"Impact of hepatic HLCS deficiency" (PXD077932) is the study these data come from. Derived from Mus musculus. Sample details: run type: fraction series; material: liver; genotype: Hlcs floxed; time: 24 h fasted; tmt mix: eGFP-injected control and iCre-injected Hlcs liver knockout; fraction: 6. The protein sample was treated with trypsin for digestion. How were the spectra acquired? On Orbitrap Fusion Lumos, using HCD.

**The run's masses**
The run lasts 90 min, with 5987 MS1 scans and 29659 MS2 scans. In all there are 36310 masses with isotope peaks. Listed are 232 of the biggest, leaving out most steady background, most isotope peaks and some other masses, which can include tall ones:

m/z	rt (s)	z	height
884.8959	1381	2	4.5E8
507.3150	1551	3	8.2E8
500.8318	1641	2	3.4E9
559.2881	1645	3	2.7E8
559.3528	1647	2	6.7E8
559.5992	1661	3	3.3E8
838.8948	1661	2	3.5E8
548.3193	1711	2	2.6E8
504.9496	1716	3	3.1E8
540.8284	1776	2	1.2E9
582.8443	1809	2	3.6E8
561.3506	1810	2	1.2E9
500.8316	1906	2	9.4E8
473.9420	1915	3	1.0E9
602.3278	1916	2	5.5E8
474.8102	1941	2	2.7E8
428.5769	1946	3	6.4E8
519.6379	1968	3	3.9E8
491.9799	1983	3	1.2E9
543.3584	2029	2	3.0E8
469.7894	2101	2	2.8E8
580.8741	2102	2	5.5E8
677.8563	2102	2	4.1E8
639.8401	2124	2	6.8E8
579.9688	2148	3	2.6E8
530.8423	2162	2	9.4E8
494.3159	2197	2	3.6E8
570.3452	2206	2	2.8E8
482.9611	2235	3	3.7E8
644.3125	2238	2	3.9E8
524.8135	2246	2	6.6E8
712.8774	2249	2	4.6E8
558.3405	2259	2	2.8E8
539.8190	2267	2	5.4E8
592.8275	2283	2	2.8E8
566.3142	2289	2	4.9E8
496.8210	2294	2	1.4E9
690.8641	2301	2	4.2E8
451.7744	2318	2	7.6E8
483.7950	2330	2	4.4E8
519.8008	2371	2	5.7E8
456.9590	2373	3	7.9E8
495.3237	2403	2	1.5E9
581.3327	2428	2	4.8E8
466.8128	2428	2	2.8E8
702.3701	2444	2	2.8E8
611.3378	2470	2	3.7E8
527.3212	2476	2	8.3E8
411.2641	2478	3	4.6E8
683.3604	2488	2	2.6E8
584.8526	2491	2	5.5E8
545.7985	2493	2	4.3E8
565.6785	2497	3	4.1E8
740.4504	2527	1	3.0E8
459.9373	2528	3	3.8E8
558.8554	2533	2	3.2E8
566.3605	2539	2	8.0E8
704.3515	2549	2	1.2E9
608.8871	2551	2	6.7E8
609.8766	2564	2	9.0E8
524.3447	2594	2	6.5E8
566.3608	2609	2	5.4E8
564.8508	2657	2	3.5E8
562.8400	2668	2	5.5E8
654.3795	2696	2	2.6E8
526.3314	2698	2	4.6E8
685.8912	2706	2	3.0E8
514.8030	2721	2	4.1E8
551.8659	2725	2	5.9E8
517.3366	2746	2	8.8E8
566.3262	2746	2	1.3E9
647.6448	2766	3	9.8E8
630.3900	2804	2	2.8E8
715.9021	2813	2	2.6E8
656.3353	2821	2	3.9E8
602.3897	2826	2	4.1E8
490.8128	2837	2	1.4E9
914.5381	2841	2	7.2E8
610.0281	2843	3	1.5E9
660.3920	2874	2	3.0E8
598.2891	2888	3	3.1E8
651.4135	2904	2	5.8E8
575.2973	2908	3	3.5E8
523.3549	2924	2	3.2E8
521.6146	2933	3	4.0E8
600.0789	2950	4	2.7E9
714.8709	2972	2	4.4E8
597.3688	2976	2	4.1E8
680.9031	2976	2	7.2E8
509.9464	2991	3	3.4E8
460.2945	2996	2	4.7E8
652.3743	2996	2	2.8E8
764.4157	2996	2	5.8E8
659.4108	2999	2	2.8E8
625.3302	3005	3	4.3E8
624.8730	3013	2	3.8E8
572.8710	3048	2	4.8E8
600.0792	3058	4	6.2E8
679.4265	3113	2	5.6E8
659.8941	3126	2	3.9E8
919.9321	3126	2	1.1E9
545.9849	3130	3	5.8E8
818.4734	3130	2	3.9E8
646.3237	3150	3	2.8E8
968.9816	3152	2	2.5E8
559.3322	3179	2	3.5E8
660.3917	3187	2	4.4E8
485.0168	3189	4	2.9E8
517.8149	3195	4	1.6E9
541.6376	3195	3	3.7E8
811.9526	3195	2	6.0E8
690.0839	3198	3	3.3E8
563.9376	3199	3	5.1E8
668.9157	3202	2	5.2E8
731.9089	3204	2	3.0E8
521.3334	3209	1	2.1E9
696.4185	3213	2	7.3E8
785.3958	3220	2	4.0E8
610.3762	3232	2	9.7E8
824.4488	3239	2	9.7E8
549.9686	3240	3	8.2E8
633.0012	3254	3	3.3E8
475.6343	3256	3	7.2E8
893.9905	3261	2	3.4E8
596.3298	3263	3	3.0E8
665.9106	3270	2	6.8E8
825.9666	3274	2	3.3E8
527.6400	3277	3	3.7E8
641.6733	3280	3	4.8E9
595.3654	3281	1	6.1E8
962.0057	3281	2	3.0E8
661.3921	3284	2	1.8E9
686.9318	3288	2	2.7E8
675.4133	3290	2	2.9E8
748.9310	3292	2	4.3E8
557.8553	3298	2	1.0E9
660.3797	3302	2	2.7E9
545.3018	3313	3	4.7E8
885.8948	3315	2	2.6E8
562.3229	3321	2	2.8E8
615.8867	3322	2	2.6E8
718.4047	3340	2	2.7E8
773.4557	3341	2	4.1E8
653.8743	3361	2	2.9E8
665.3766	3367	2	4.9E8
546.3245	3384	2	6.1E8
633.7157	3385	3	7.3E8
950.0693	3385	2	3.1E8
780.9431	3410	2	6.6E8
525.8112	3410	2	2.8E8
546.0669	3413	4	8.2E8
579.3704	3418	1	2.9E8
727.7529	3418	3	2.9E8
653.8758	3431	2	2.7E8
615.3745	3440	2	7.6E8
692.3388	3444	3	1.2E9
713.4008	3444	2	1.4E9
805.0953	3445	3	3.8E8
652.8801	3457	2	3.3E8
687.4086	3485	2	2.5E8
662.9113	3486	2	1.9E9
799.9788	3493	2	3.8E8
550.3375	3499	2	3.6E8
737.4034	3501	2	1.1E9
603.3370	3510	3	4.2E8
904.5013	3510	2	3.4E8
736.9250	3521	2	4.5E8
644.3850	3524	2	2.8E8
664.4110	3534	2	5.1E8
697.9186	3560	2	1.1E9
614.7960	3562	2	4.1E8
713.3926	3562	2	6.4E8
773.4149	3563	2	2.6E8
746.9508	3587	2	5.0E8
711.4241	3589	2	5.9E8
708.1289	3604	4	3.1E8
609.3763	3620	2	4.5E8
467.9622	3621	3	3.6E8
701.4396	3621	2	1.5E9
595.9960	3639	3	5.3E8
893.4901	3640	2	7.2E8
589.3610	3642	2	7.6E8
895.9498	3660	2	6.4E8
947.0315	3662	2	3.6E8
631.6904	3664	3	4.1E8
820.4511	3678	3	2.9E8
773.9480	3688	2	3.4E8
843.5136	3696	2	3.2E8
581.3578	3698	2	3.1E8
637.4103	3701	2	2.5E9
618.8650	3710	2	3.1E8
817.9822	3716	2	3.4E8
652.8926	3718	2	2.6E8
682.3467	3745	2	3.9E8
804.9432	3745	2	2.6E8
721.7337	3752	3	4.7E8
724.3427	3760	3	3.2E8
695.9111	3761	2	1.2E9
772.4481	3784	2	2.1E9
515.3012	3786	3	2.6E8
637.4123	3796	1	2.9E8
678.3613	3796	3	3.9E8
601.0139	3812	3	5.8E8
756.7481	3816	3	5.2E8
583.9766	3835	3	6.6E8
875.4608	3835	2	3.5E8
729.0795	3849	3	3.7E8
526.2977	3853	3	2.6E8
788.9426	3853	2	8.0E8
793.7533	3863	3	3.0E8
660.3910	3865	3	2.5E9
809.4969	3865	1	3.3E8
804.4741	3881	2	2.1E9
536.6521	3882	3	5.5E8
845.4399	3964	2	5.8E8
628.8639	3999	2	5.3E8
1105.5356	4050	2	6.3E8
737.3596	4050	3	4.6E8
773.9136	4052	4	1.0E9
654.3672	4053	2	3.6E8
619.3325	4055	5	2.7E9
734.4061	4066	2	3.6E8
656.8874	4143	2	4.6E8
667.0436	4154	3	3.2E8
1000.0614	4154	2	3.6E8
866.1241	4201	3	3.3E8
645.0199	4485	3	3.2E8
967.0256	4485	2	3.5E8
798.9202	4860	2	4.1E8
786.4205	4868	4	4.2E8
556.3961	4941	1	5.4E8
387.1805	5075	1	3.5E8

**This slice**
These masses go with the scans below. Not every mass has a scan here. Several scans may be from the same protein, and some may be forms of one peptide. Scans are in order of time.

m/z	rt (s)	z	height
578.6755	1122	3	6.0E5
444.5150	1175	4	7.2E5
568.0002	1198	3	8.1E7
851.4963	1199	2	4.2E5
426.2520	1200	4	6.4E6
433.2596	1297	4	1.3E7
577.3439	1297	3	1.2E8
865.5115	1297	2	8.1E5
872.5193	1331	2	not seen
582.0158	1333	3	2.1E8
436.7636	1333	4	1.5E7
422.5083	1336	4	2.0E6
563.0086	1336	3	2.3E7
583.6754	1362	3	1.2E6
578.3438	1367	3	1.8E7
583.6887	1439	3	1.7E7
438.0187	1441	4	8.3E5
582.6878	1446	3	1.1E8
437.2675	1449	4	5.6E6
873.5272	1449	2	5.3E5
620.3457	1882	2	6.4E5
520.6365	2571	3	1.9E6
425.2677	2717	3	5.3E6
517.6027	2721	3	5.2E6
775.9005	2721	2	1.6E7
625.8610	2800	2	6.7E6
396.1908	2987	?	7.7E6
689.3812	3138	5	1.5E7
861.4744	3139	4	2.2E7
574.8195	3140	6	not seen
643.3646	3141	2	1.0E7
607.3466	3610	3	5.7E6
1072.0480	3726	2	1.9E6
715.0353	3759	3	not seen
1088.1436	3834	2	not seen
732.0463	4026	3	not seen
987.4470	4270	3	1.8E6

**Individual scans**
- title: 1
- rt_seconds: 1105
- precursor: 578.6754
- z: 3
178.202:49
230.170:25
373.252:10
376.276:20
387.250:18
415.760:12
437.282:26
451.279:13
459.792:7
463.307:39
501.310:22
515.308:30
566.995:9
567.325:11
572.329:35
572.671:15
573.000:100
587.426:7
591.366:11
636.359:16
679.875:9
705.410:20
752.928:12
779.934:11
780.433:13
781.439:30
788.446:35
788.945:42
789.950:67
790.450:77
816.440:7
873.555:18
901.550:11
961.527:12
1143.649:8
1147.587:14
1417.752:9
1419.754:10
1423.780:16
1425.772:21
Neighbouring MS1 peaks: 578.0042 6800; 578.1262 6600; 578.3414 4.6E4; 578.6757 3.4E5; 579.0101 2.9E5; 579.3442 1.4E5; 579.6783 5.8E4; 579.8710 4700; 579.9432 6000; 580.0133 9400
Assignments:
whole tag	230.170
y1	376.276
b3++	387.250
b4++	415.760
b5++	451.279
y2	463.307
b6++	515.308
b7++	572.329
precursor-H2O+++	572.671
precursor-NH3+++	573.000
b1	587.426
y3	591.366
b8++	636.359
b9++	679.875
y4	705.410
y5-NH3	816.440
a5	873.555
b5	901.550
y7	961.527
b7	1143.649
y9	1147.587
Assignment: (tmt)-K(tmt)GEGAQNQSK(tmt)
ID confidence: 99%
Alternative assignments: -
Protein: Ribosome-binding protein 1 (Rrbp1, Q99PL5)

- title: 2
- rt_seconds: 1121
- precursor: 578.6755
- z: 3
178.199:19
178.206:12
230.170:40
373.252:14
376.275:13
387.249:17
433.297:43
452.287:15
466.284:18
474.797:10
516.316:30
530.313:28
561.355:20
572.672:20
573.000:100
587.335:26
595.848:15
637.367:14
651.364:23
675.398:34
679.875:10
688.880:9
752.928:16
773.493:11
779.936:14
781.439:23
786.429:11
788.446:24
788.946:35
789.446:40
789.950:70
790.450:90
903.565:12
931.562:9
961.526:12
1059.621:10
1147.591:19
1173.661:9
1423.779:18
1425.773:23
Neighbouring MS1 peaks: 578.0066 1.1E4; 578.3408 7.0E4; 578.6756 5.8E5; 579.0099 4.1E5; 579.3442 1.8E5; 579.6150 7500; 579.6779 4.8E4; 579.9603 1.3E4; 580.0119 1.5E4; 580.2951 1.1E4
Assignments:
whole tag	230.170
y1	376.275
b3++	387.249
y2	433.297
b5++	466.284
b6++	530.313
y3	561.355
precursor-H2O+++	572.672
precursor-NH3+++	573.000
b7++	587.335
b8++	651.364
y4	675.398
b9++	679.875
b3	773.493
y5-NH3	786.429
a5	903.565
b5	931.562
y7	961.526
b6	1059.621
y9	1147.591
b7	1173.661
Assignment: (tmt)-K(tmt)GEGTQNQGK(tmt)
ID confidence: 99%
Alternative assignments: -
Protein: Ribosome-binding protein 1 (Rrbp1, Q99PL5)

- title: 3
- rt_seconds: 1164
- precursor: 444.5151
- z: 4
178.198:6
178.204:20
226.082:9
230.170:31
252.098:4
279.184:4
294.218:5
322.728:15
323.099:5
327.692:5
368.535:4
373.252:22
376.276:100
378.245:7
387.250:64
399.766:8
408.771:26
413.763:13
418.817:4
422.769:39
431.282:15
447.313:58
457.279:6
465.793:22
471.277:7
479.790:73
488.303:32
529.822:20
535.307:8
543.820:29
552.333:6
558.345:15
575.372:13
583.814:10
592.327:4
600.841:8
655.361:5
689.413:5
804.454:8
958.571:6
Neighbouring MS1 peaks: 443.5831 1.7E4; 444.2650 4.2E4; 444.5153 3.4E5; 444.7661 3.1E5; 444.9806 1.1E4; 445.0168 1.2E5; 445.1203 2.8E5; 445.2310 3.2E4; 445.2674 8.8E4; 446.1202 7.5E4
Assignments:
whole tag	230.170
b1++	294.218
b2++	322.728
y1	376.276
b3-H2O++	378.245
b3++	387.250
b4-H2O++	413.763
b4++	422.769
y2	447.313
b5-NH3++	471.277
b5++	479.790
b6-NH3++	535.307
b6++	543.820
y3-NH3	558.345
y3	575.372
b7-NH3++	592.327
b7++	600.841
y4	689.413
b5	958.571
Assignment: (tmt)-K(tmt)GEANQNQAK(tmt)
ID confidence: 99%
Alternative assignments: -
Protein: Ribosome-binding protein 1 (Rrbp1, Q99PL5)

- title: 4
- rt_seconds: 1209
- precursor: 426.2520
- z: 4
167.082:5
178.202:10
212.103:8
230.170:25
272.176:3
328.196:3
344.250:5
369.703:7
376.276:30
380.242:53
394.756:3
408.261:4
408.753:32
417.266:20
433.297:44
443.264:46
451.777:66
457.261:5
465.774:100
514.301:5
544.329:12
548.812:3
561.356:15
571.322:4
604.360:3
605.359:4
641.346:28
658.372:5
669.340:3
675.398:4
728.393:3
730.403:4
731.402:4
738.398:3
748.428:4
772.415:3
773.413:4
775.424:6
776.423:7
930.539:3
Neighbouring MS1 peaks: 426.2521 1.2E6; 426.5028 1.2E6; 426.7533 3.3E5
Assignments:
internal-NP	212.103
whole tag	230.170
y1	376.276
b3++	380.242
b4++	408.753
y2	433.297
b5-NH3++	457.261
b5++	465.774
b6++	514.301
y3-NH3	544.329
y3	561.356
b7++	571.322
y4-NH3	658.372
y4	675.398
b5	930.539
Assignment: (tmt)-K(tmt)GDGNPNQGK(tmt)
ID confidence: 99%
Alternative assignments: -
Protein: Ribosome-binding protein 1 (Rrbp1, Q99PL5)

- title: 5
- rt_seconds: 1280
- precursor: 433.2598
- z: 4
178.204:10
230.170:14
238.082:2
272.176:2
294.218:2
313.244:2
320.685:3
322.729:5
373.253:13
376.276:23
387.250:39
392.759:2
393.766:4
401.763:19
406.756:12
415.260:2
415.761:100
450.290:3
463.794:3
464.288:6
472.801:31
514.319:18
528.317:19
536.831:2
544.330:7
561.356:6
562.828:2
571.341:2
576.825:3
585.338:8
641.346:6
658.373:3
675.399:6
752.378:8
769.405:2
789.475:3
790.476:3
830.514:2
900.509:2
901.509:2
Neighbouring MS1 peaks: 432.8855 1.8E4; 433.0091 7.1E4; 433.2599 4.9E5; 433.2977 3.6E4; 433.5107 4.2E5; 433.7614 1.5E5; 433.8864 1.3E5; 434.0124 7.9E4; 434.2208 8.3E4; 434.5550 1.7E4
Assignments:
whole tag	230.170
b1++	294.218
b2++	322.729
y1	376.276
b3++	387.250
b4-H2O++	406.756
b4++	415.761
b5++	464.288
b6++	528.317
y3-NH3	544.330
y3	561.356
b7-NH3++	576.825
b7++	585.338
y4-NH3	658.373
y4	675.399
b4	830.514
y6	900.509
y6 isotope	901.509
Assignment: (tmt)-K(tmt)GEGPQNQGK(tmt)
ID confidence: 99%
Alternative assignments: -
Protein: Ribosome-binding protein 1 (Rrbp1, Q99PL5)

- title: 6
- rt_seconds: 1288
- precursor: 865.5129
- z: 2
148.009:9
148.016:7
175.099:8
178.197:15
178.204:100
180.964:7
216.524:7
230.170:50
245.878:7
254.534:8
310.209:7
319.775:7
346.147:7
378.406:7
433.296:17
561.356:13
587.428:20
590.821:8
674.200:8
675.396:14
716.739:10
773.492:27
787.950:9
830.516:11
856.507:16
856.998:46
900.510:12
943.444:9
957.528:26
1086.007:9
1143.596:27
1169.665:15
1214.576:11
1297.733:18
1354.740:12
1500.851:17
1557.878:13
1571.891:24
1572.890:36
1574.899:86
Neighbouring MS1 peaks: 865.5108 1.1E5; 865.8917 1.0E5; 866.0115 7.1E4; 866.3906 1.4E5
Same neutral mass as scan 5, in a different charge state and at about the same time. Recurring here: scan 5's b4, y3, y4 and y6.
Assignments:
whole tag	230.170
y2	433.296
y3	561.356
b1	587.428
y4	675.396
b3	773.492
b4	830.516
precursor-H2O++	856.507
precursor-NH3++	856.998
y6	900.510
y7	957.528
y9	1143.596
b7	1169.665
b8	1297.733
b9	1354.740
Assignment: (tmt)-K(tmt)GEGPQNQGK(tmt)
ID confidence: 99%
Alternative assignments: -
Protein: Ribosome-binding protein 1 (Rrbp1, Q99PL5)

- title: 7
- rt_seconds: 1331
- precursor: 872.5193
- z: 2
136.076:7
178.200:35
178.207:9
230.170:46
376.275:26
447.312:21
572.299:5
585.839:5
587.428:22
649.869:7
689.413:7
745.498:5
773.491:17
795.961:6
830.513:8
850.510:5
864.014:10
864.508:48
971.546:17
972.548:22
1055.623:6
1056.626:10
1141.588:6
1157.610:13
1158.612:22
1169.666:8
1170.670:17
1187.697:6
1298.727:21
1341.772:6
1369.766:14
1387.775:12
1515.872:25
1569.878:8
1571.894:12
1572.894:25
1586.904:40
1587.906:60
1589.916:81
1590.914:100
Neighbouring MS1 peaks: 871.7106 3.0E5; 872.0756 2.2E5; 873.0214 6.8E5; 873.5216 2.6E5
Assignments:
whole tag	230.170
y1	376.275
y2	447.312
b1	587.428
y4	689.413
a3	745.498
b3	773.491
b4	830.513
precursor-NH3++	864.014
y7	971.546
b6	1055.623
y9	1157.610
b7	1169.666
Assignment: (tmt)-K(tmt)GEGPQNQAK(tmt)
ID confidence: 99%
Alternative assignments: -
Protein: Ribosome-binding protein 1 (Rrbp1, Q99PL5)

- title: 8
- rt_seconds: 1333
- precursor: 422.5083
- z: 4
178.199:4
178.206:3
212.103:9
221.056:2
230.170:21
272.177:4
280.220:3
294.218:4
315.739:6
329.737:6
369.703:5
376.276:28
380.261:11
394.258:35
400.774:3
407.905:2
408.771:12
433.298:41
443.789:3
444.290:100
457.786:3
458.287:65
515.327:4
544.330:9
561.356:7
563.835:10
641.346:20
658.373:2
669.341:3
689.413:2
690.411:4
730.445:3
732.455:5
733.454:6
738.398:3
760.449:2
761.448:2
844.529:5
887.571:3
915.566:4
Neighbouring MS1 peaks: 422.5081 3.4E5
Assignments:
internal-PN	212.103
whole tag	230.170
b1++	294.218
b2++	329.737
y1	376.276
b3++	394.258
y2	433.298
b5++	458.287
y3-NH3	544.330
y3	561.356
b7++	563.835
y4-NH3	658.373
b4	844.529
a5	887.571
b5	915.566
Assignment: (tmt)-K(tmt)AEGAPNQGK(tmt)
ID confidence: 99%
Alternative assignments: -
Protein: Ribosome-binding protein 1 (Rrbp1, Q99PL5)

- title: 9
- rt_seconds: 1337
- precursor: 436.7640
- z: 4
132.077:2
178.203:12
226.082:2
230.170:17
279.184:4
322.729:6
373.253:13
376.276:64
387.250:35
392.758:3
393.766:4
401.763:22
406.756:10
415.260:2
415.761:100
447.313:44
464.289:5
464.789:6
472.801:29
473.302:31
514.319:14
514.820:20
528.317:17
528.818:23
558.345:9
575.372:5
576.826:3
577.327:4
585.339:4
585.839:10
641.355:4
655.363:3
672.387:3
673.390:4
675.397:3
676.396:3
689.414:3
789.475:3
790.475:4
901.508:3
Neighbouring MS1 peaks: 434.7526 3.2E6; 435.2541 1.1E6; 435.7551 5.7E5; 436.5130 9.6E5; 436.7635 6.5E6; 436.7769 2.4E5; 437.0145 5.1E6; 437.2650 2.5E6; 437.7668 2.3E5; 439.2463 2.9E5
The same neutral mass as scan 7, in a different charge state and at about the same time. The peaks in common include scan 7's y1, y2 and y4.
Assignments:
whole tag	230.170
b2++	322.729
y1	376.276
b3++	387.250
b4-H2O++	406.756
b4++	415.761
y2	447.313
b5++	464.289
b5++ isotope	464.789
b6++	528.317
y3-NH3	558.345
y3	575.372
b7-NH3++	576.826
b7-NH3++ isotope	577.327
b7++	585.339
y4-NH3	672.387
y4	689.414
Assignment: (tmt)-K(tmt)GEGPQNQAK(tmt)
ID confidence: 99%
Alternative assignments: -
Protein: Ribosome-binding protein 1 (Rrbp1, Q99PL5)

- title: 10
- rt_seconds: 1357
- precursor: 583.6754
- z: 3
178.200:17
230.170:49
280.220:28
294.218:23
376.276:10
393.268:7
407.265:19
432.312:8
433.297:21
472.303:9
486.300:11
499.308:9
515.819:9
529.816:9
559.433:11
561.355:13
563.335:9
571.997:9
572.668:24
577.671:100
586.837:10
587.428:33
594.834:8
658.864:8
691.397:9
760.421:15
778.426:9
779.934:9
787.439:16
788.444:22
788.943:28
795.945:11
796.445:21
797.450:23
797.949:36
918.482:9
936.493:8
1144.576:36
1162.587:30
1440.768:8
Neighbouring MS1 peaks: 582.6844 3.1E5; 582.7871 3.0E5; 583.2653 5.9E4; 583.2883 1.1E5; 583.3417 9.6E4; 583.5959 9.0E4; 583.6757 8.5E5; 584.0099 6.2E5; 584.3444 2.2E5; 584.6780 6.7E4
Assignments: none
Assignment: unknown

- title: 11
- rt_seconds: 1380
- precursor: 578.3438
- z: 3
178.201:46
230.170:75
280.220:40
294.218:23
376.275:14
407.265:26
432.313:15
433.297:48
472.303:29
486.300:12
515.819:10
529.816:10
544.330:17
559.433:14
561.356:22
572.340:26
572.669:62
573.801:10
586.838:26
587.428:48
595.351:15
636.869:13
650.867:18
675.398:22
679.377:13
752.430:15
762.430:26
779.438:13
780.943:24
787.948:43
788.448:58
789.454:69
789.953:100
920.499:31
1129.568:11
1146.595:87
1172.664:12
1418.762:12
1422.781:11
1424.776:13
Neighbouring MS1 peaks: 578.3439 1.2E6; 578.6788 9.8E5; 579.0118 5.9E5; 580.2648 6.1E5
Assignments:
whole tag	230.170
b1++	294.218
y1	376.275
b3++	407.265
y2	433.297
b5++	486.300
b6++	529.816
y3-NH3	544.330
a1	559.433
y3	561.356
precursor-H2O+++	572.340
precursor-NH3+++	572.669
y9++	573.801
b7++	586.838
b1	587.428
b8++	650.867
y4	675.398
b9++	679.377
y5	762.430
y7	920.499
y9-NH3	1129.568
y9	1146.595
b7	1172.664
Assignment: (tmt)-K(tmt)PEGTSNQGK(tmt)
ID confidence: 99%
Alternative assignments: -
Protein: Ribosome-binding protein 1 (Rrbp1, Q99PL5)

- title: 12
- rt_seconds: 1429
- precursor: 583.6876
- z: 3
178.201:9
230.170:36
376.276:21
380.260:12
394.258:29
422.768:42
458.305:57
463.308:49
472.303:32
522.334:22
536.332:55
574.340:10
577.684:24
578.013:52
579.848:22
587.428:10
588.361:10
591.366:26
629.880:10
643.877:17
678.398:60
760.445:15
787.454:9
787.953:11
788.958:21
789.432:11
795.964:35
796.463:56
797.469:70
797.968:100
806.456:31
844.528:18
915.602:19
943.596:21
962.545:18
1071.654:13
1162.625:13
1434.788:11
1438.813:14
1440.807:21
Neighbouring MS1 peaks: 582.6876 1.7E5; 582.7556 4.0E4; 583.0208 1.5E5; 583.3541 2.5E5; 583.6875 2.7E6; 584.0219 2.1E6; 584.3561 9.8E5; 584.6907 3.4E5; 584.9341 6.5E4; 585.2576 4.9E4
Assignments:
whole tag	230.170
y1	376.276
b3++	394.258
b4++	422.768
y2	463.308
b5++	472.303
b6++	536.332
y3-NH3	574.340
precursor-H2O+++	577.684
precursor-NH3+++	578.013
b7++	579.848
b1	587.428
y3	591.366
b8++	643.877
y4	678.398
y5-NH3	789.432
y5	806.456
b4	844.528
a5	915.602
b5	943.596
y7	962.545
b6	1071.654
y9	1162.625
Assignment: (tmt)-K(tmt)AEGVQSQSK(tmt)
ID confidence: 99%
Alternative assignments: -
Protein: Ribosome-binding protein 1 (Rrbp1, Q99PL5)

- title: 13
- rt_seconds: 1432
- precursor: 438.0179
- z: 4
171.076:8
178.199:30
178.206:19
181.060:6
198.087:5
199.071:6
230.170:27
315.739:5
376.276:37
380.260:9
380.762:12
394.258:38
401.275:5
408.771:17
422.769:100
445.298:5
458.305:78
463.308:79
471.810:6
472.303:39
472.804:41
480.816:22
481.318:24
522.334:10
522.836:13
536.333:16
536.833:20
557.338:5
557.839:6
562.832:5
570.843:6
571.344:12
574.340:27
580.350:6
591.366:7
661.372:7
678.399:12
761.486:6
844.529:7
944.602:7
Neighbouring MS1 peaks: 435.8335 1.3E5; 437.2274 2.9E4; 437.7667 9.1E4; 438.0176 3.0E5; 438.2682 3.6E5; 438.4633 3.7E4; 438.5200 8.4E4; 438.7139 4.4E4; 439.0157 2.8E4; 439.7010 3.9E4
The same neutral mass as scan 12, in a different charge state and at about the same time. Shared peaks include scan 12's b4, b4++, b5++, b6++, y1, y2, y3 and y4.
Assignments:
whole tag	230.170
y1	376.276
b3++	394.258
b4++	422.769
y2-H2O	445.298
y2	463.308
b5++	472.303
b5++ isotope	472.804
b6++	536.333
b6++ isotope	536.833
b7-H2O++	570.843
y3-NH3	574.340
y3	591.366
y4-NH3	661.372
y4	678.399
b4	844.529
Assignment: (tmt)-K(tmt)AEGVQSQSK(tmt)
ID confidence: 99%
Alternative assignments: -
Protein: Ribosome-binding protein 1 (Rrbp1, Q99PL5)

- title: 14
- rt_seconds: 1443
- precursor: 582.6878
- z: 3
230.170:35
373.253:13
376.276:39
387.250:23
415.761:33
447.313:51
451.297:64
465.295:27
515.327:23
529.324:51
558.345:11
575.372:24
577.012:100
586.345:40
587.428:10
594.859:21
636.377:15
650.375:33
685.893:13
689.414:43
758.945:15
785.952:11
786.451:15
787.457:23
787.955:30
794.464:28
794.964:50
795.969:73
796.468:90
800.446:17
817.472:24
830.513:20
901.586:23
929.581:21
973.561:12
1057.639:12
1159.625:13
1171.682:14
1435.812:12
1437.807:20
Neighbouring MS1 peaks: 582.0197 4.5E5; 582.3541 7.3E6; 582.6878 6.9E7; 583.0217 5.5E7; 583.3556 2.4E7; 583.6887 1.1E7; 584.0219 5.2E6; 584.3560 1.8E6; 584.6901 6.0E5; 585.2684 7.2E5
Assignments:
whole tag	230.170
y1	376.276
b3++	387.250
b4++	415.761
y2	447.313
b5++	465.295
b6++	529.324
y3-NH3	558.345
y3	575.372
precursor-NH3+++	577.012
b7++	586.345
b1	587.428
b8++	650.375
b9++	685.893
y4	689.414
y5-NH3	800.446
y5	817.472
b4	830.513
a5	901.586
b5	929.581
y7	973.561
b6	1057.639
y9	1159.625
b7	1171.682
Assignment: (tmt)-K(tmt)GEGVQNQAK(tmt)
ID confidence: 99%
Alternative assignments: -
Protein: Ribosome-binding protein 1 (Rrbp1, Q99PL5)

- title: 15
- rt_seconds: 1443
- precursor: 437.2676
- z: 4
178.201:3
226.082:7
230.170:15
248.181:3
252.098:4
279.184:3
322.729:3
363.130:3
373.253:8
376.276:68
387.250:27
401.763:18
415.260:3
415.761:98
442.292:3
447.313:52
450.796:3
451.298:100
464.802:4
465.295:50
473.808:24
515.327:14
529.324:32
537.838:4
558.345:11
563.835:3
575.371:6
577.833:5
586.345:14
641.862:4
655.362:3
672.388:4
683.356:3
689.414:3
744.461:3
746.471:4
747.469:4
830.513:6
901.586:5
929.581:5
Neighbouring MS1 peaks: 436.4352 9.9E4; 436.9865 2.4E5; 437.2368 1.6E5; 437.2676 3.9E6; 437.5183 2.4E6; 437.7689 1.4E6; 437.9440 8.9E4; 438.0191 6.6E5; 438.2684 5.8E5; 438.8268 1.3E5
Same neutral mass as scan 14, at another charge and at about the same time. Shared peaks include that scan's b5, b5++, b6++, b7++, y1, y2, y3 and y4.
Assignments:
whole tag	230.170
b2++	322.729
y1	376.276
b3++	387.250
b4++	415.761
y2	447.313
b5++	465.295
b6++	529.324
y3-NH3	558.345
y3	575.371
b7-NH3++	577.833
b7++	586.345
b8-NH3++	641.862
y4-NH3	672.388
y4	689.414
b4	830.513
a5	901.586
b5	929.581
Assignment: (tmt)-K(tmt)GEGVQNQAK(tmt)
ID confidence: 99%
Alternative assignments: -
Protein: Ribosome-binding protein 1 (Rrbp1, Q99PL5)

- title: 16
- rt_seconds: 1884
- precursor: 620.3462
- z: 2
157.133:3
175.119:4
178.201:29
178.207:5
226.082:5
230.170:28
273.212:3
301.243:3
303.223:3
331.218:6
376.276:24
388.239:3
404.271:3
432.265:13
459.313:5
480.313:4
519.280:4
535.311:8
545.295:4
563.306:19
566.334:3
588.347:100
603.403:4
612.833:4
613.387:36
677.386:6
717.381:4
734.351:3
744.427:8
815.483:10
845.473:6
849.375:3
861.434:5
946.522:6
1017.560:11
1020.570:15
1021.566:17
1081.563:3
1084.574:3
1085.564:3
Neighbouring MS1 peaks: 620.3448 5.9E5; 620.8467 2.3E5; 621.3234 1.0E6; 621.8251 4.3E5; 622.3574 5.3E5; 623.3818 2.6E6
Assignments:
whole tag	230.170
a1	303.223
b1	331.218
y1	376.276
a2	404.271
b2	432.265
y2-CH4SO	459.313
a3	535.311
b3-H2O	545.295
b3	563.306
precursor-CH4SO++	588.347
y4-CH4SO	613.387
y4	677.386
b5	717.381
y5-CH4SO	744.427
y6-CH4SO	845.473
Assignment: (tmt)-TTMPGM(ox)K(tmt)
ID confidence: 98%
Alternative assignments: -
Protein: Probable aminopeptidase NPEPL1 (Npepl1, Q6NSR8)

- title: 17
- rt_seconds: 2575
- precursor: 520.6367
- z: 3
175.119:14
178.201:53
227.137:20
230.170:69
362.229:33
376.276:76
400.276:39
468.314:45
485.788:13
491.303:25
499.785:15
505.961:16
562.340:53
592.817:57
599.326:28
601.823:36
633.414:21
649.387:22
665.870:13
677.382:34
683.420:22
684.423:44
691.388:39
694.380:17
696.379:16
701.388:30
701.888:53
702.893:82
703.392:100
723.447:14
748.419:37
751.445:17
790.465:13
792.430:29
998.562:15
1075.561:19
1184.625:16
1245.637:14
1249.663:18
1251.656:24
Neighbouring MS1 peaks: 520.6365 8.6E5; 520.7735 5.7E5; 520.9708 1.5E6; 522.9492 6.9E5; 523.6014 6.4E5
Assignments:
whole tag	230.170
y1	376.276
b2-NH3	468.314
y2	491.303
b6++	499.785
y3	562.340
b8++	592.817
y4	691.388
b4-NH3	751.445
y5	792.430
b6	998.562
y7	1075.561
b8	1184.625
Assignment: (tmt)-VRPWTEADK(tmt)
ID confidence: 99%
Alternative assignments: -
Protein: Asialoglycoprotein receptor 1 (Asgr1, P34927)

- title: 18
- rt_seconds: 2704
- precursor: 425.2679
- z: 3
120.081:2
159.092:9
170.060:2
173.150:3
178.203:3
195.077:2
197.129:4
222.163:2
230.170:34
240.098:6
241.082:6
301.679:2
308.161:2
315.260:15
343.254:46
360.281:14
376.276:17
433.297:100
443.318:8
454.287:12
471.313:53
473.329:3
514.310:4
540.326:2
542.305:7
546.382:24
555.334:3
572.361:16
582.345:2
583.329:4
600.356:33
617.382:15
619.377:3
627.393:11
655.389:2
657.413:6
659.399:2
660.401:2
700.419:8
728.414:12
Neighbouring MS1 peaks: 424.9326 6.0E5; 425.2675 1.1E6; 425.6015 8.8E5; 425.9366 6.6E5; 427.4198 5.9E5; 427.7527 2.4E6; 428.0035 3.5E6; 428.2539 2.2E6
Assignments:
whole tag	230.170
a1	315.260
b1	343.254
y1	376.276
y2	433.297
a2	443.318
b2-NH3	454.287
b2	471.313
y3	546.382
a3	572.361
b3-H2O	582.345
b3-NH3	583.329
b3	600.356
y4-NH3	657.413
a4	700.419
b4	728.414
Assignment: (tmt)-LQEQLGK(tmt)
ID confidence: 99%
Alternative assignments: -
Protein: Ribosome-binding protein 1 (Rrbp1, Q99PL5)

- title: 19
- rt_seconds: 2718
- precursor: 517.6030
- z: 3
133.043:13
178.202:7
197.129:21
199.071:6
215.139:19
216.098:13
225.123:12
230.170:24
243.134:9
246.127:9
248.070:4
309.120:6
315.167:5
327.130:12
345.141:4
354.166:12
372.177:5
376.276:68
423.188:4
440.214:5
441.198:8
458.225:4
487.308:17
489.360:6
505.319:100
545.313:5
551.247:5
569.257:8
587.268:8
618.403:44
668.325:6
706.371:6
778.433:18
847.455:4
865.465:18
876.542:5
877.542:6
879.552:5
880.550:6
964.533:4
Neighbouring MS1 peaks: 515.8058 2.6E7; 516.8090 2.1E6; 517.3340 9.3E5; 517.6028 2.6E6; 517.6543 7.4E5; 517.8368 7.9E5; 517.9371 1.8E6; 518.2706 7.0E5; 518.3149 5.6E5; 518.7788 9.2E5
Assignments:
imm(C(cam))	133.043
a2	215.139
internal-SQ	216.098
b2-H2O	225.123
whole tag	230.170
b2	243.134
internal-SC(cam)	248.070
internal-SQV	315.167
internal-ESQ-H2O	327.130
internal-ESQ	345.141
b3-H2O	354.166
b3	372.177
y1	376.276
b4-H2O	441.198
internal-LESQ	458.225
y2-H2O	487.308
y2	505.319
b5-H2O	569.257
b5	587.268
y3	618.403
b6-H2O	668.325
y4	778.433
y5-H2O	847.455
y5	865.465
y6	964.533
Assignment: ELESQVSC(cam)LEK(tmt)
ID confidence: 99%
Alternative assignments: -
Protein: Ribosome-binding protein 1 (Rrbp1, Q99PL5)

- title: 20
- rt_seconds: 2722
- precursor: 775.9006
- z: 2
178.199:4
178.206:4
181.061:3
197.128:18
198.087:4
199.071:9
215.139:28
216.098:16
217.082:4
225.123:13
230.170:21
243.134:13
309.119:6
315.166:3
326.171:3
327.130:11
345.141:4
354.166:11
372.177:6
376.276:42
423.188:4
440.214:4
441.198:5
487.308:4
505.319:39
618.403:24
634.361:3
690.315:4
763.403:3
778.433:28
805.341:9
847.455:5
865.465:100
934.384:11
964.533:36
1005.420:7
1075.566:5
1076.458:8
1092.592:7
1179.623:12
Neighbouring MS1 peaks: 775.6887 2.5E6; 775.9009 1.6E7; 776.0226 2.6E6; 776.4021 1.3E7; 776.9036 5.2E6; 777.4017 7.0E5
The same neutral mass as scan 19, in a different charge state and at about the same time. Shared peaks include that scan's b2, b3, y1, y2, y3, y4, y5 and y6.
Assignments:
internal-SQ-H2O	198.087
internal-ES-H2O	199.071
a2	215.139
internal-SQ	216.098
internal-ES	217.082
b2-H2O	225.123
whole tag	230.170
b2	243.134
internal-SQV	315.166
internal-ESQ-H2O	327.130
internal-ESQ	345.141
b3-H2O	354.166
b3	372.177
y1	376.276
b4-H2O	441.198
y2-H2O	487.308
y2	505.319
y3	618.403
y4	778.433
y5-H2O	847.455
y5	865.465
y6	964.533
y7-NH3	1075.566
y7	1092.592
y8	1179.623
Assignment: ELESQVSC(cam)LEK(tmt)
ID confidence: 99%
Alternative assignments: -
Protein: Ribosome-binding protein 1 (Rrbp1, Q99PL5)

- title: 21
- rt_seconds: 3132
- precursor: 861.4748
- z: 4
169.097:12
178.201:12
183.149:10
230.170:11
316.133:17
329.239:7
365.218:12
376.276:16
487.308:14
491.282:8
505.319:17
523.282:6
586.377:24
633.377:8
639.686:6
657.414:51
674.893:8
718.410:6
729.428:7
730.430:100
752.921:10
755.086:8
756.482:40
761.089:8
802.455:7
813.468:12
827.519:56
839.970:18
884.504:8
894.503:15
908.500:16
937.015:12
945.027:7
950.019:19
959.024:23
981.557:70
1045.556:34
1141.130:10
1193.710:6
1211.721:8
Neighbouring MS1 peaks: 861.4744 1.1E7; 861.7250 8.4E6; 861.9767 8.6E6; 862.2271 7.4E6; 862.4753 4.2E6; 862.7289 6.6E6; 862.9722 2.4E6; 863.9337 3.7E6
Assignments:
internal-AP	169.097
whole tag	230.170
internal-PAM(ox)	316.133
b1	329.239
y1	376.276
b3	487.308
y7-CH4SO++	491.282
y2	505.319
y7++	523.282
b4	586.377
y3	633.377
b18+++	639.686
b5	657.414
b12++	674.893
b13++	718.410
y4	730.430
b14-H2O++	752.921
b6	756.482
b15-H2O++	802.455
y5-CH4SO	813.468
b7	827.519
b16++	839.970
y6-CH4SO	884.504
b17++	908.500
b18-H2O++	950.019
b18++	959.024
y7-CH4SO	981.557
y7	1045.556
b22-H2O++	1141.130
b11-H2O	1193.710
b11	1211.721
Assignment: (tmt)-VSAVAVAPTSVHSSVGHTPIATVPAM(ox)PQEK(tmt)
ID confidence: 99%
Alternative assignments: -
Protein: Ribosome-binding protein 1 (Rrbp1, Q99PL5)

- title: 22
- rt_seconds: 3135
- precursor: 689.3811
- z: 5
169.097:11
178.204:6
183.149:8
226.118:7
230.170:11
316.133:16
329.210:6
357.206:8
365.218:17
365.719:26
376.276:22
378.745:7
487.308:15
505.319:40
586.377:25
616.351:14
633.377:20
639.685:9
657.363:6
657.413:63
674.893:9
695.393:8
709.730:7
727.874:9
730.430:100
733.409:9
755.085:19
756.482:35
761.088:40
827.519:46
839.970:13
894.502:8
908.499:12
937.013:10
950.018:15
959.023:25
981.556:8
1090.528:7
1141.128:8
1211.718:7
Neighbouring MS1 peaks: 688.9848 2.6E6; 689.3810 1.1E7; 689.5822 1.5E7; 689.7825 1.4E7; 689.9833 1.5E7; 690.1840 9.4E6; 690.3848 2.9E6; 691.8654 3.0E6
The same neutral mass as scan 21, in a different charge state and at about the same time. The peaks in common include scan 21's b16++, b17++, b18++, b18+++, y1, y2, y3 and y4.
Assignments:
internal-AP	169.097
internal-PQ	226.118
whole tag	230.170
internal-PAM(ox)	316.133
y4-NH3++	357.206
y4++	365.719
y1	376.276
b3	487.308
y2	505.319
b4	586.377
y3-NH3	616.351
y3	633.377
b18+++	639.685
b5	657.413
b12++	674.893
b20+++	709.730
y4	730.430
b21+++	733.409
b6	756.482
b7	827.519
b16++	839.970
b17++	908.499
b18-H2O++	950.018
b18++	959.023
y7-CH4SO	981.556
b22-H2O++	1141.128
b11	1211.718
Assignment: (tmt)-VSAVAVAPTSVHSSVGHTPIATVPAM(ox)PQEK(tmt)
ID confidence: 99%
Alternative assignments: -
Protein: Ribosome-binding protein 1 (Rrbp1, Q99PL5)

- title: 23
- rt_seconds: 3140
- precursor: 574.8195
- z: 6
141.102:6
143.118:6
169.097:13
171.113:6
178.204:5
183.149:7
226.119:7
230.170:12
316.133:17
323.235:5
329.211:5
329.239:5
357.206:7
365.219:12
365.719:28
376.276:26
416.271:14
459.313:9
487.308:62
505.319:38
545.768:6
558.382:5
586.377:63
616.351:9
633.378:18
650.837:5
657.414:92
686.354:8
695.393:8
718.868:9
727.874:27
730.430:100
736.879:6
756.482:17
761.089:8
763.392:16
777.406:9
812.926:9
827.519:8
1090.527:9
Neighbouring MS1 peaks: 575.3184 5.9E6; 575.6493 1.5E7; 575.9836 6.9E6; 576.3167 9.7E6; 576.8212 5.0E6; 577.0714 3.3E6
Assignments:
internal-AP-CO	141.102
internal-AV-CO	143.118
internal-AP	169.097
internal-AV	171.113
internal-PQ	226.119
whole tag	230.170
internal-PAM(ox)	316.133
b1	329.239
y4-NH3++	357.206
y4++	365.719
y1	376.276
b2	416.271
a3	459.313
b3	487.308
y2	505.319
a4	558.382
b4	586.377
y3-NH3	616.351
y3	633.378
b5	657.414
y4	730.430
b6	756.482
b7	827.519
Assignment: (tmt)-VSAVAVAPTSVHSSVGHTPIATVPAM(ox)PQEK(tmt) via the M+1 peak
ID confidence: 60%
Alternative assignments: (tmt)-VSAVAVAPTSVHSSVGHTP(ox)IATVPAMPQEK(tmt) via the M+1 peak (5%); (tmt)-VSAVAVAPTSVHSSVGHTPIATVP(ox)AMPQEK(tmt) via the M+1 peak (5%); (tmt)-VSAVAVAP(ox)TSVHSSVGHTPIATVPAMPQEK(tmt) via the M+1 peak (5%); other (25%)
Protein: Ribosome-binding protein 1 (Rrbp1, Q99PL5), if the peptide is right

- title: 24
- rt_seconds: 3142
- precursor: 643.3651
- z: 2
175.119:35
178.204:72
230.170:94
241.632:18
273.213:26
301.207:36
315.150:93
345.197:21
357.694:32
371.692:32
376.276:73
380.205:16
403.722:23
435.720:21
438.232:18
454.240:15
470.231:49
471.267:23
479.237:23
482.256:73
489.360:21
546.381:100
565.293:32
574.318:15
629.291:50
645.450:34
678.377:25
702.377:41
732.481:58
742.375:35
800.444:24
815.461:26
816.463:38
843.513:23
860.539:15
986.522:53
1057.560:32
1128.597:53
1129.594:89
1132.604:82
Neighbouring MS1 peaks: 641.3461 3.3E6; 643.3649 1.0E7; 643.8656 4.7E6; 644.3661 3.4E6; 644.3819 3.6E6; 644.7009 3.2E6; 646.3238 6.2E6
Assignments:
y1	175.119
whole tag	230.170
a1	273.213
b1	301.207
y5-NH3	454.240
y5	471.267
b3	574.318
b4	702.377
b5	815.461
Assignment: (tmt)-AWSQLPGAAR
ID confidence: 90%
Alternative assignments: -
Protein: Aldehyde dehydrogenase family 16 member A1 (Aldh16a1, Q571I9)

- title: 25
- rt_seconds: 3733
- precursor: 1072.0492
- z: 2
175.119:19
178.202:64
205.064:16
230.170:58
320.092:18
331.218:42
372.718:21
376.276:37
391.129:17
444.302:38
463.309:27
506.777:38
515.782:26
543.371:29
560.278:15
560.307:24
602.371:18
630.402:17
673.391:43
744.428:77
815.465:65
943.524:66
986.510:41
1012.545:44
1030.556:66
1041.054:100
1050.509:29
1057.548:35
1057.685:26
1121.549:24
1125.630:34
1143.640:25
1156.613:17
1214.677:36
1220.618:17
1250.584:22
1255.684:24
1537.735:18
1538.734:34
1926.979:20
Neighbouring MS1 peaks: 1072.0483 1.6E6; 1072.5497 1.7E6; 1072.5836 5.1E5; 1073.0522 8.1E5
Assignments:
y1	175.119
whole tag	230.170
b1	331.218
b2	444.302
b3	543.371
y5	560.278
b4	630.402
Assignment: (tmt)-TLVSTVGSM(ox)VFSEGEAQR
ID confidence: 90%
Alternative assignments: -
Protein: Ribosome-binding protein 1 (Rrbp1, Q99PL5)

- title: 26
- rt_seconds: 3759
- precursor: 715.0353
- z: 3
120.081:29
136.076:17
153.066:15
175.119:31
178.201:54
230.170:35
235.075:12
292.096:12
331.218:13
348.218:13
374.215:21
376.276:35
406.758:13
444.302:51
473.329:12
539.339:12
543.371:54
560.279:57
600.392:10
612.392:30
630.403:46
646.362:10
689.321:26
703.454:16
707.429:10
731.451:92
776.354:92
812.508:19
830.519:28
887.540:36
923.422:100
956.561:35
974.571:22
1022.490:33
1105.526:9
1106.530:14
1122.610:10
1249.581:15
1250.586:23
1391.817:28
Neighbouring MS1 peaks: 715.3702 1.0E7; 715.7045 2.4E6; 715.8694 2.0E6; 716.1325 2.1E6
Same neutral mass as scan 25, at another charge and at about the same time. The peaks in common include scan 25's b1, b2, b3, b4, y1 and y5.
Assignments:
imm(F)	120.081
y1	175.119
whole tag	230.170
internal-SM(ox)	235.075
internal-GSM(ox)	292.096
b1	331.218
y3	374.215
b2	444.302
b3	543.371
y5	560.279
b4-H2O	612.392
b4	630.403
y6	689.321
a5	703.454
b5	731.451
y7	776.354
b6-H2O	812.508
b6	830.519
b7	887.540
y8	923.422
b8-H2O	956.561
b8	974.571
y9	1022.490
y10-CH4SO	1105.526
y12-CH4SO	1249.581
y12-CH4SO isotope	1250.586
Assignment: (tmt)-TLVSTVGSM(ox)VFSEGEAQR
ID confidence: 99%
Alternative assignments: -
Protein: Ribosome-binding protein 1 (Rrbp1, Q99PL5)

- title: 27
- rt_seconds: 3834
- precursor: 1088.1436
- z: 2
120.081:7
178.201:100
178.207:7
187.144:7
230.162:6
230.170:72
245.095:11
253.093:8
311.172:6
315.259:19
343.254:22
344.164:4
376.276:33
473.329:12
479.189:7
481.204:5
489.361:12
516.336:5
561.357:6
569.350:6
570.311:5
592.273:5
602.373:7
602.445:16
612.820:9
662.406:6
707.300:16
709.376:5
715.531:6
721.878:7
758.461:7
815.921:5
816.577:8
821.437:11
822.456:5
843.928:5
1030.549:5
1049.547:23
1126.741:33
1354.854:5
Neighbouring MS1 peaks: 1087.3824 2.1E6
Assignments:
whole tag	230.170
internal-PNV	311.172
a1	315.259
b1	343.254
y1	376.276
internal-PEHD	479.189
internal-HDLD	481.204
y2	489.361
b3	569.350
internal-PEHDL	592.273
y3	602.445
internal-PEHDLD	707.300
y4	715.531
b11-H2O++	721.878
y5	816.577
b5	821.437
b7	1049.547
y8	1126.741
y10	1354.854
Assignment: (tmt)-IPEHDLDPNVTIILK(tmt)
ID confidence: 99%
Alternative assignments: -
Protein: Ribosome-binding protein 1 (Rrbp1, Q99PL5)

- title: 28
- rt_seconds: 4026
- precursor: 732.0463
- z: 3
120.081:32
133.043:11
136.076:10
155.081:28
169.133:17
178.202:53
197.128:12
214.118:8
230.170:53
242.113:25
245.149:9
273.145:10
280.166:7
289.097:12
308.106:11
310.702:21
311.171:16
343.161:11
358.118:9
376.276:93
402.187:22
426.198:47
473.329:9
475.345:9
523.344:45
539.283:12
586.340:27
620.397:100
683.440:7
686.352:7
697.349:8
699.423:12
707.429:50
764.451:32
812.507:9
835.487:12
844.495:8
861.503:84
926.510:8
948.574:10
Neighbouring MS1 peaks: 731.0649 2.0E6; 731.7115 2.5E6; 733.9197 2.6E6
Assignments: none
Assignment: unidentified

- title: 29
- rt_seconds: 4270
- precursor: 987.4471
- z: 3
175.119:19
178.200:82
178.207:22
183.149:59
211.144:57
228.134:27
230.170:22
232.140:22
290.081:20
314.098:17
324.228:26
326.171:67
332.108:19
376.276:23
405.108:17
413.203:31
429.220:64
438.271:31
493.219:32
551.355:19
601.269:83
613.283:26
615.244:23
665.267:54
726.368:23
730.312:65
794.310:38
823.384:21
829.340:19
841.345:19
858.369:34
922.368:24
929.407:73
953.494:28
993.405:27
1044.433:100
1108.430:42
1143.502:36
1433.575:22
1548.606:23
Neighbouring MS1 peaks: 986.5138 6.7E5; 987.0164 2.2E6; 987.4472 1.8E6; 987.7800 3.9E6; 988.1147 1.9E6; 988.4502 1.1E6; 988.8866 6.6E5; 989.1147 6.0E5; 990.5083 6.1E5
Assignments:
y1	175.119
y2	232.140
internal-SED-H2O	314.098
internal-PLL	324.228
internal-DPL	326.171
internal-SED	332.108
internal-DC(cam)E	405.108
internal-SPLD	413.203
y4-CH4SO	429.220
internal-PLLN	438.271
y4	493.219
internal-PLLNL	551.355
y6-CH4SO	601.269
b6	613.283
internal-PLDC(cam)E	615.244
y6	665.267
b7	726.368
y7-CH4SO	730.312
y7	794.310
b8-NH3	823.384
y8-CH4SO	858.369
y8	922.368
y9-CH4SO	929.407
b9	953.494
y9	993.405
y10-CH4SO	1044.433
y10	1108.430
y11-CH4SO	1143.502
Assignment: ASEDPLLNLVSPLDC(cam)EVDAQEGDNM(ox)GR
ID confidence: 90%
Alternative assignments: -
Protein: Probable aminopeptidase NPEPL1 (Npepl1, Q6NSR8)

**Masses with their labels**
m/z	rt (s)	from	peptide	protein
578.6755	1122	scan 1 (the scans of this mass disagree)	(tmt)-K(tmt)GEGAQNQSK(tmt)	Rrbp1
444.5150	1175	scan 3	(tmt)-K(tmt)GEANQNQAK(tmt)	Rrbp1
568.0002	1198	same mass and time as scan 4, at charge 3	(tmt)-K(tmt)GDGNPNQGK(tmt)	Rrbp1
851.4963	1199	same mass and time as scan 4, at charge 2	(tmt)-K(tmt)GDGNPNQGK(tmt)	Rrbp1
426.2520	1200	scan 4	(tmt)-K(tmt)GDGNPNQGK(tmt)	Rrbp1
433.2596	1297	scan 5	(tmt)-K(tmt)GEGPQNQGK(tmt)	Rrbp1
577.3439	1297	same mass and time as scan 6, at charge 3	(tmt)-K(tmt)GEGPQNQGK(tmt)	Rrbp1
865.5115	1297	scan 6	(tmt)-K(tmt)GEGPQNQGK(tmt)	Rrbp1
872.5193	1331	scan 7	(tmt)-K(tmt)GEGPQNQAK(tmt)	Rrbp1
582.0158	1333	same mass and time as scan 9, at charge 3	(tmt)-K(tmt)GEGPQNQAK(tmt)	Rrbp1
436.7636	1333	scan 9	(tmt)-K(tmt)GEGPQNQAK(tmt)	Rrbp1
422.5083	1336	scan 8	(tmt)-K(tmt)AEGAPNQGK(tmt)	Rrbp1
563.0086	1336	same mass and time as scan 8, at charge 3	(tmt)-K(tmt)AEGAPNQGK(tmt)	Rrbp1
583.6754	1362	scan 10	unassigned	-
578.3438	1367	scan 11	(tmt)-K(tmt)PEGTSNQGK(tmt)	Rrbp1
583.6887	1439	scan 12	(tmt)-K(tmt)AEGVQSQSK(tmt)	Rrbp1
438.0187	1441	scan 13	(tmt)-K(tmt)AEGVQSQSK(tmt)	Rrbp1
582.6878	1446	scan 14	(tmt)-K(tmt)GEGVQNQAK(tmt)	Rrbp1
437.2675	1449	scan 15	(tmt)-K(tmt)GEGVQNQAK(tmt)	Rrbp1
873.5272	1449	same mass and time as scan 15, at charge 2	(tmt)-K(tmt)GEGVQNQAK(tmt)	Rrbp1
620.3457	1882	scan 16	(tmt)-TTMPGM(ox)K(tmt)	Npepl1
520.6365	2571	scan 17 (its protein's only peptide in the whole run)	(tmt)-VRPWTEADK(tmt)	Asgr1 (rests on one peptide)
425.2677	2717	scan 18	(tmt)-LQEQLGK(tmt)	Rrbp1
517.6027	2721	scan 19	ELESQVSC(cam)LEK(tmt)	Rrbp1
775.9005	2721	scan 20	ELESQVSC(cam)LEK(tmt)	Rrbp1
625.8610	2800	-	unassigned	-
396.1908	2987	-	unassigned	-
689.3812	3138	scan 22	(tmt)-VSAVAVAPTSVHSSVGHTPIATVPAM(ox)PQEK(tmt)	Rrbp1
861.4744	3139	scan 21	(tmt)-VSAVAVAPTSVHSSVGHTPIATVPAM(ox)PQEK(tmt)	Rrbp1
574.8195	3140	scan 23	(tmt)-VSAVAVAPTSVHSSVGHTPIATVPAM(ox)PQEK(tmt) via the M+1 peak (uncertain)	Rrbp1, if the peptide is right
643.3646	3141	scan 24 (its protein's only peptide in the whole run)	(tmt)-AWSQLPGAAR	Aldh16a1 (rests on one peptide)
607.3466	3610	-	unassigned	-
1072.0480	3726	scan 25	(tmt)-TLVSTVGSM(ox)VFSEGEAQR	Rrbp1
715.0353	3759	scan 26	(tmt)-TLVSTVGSM(ox)VFSEGEAQR	Rrbp1
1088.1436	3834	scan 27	(tmt)-IPEHDLDPNVTIILK(tmt)	Rrbp1
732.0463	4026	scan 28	unassigned	-
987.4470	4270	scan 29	ASEDPLLNLVSPLDC(cam)EVDAQEGDNM(ox)GR	Npepl1

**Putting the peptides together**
- Scans 1, 2, 3, 4, 5, 6, 7, 8, 9, 11, 12, 13, 14, 15, 18, 19, 20, 21, 22, 25, 26 and 27: 15 peptides of Ribosome-binding protein 1 (Rrbp1, Q99PL5). These scans cover residues 83-97, 102-131, 320-329, 370-379, 391-400, 411-420, 441-450, 662-671, 702-731, 772-781, 855-872, 1191-1201 and 1586-1592 of its 1605 residues. Scan 23 may belong here too.
- Scans 16 and 29: 2 peptides of Probable aminopeptidase NPEPL1 (Npepl1, Q6NSR8). These scans cover residues 275-281 and 490-516 of its 524 residues.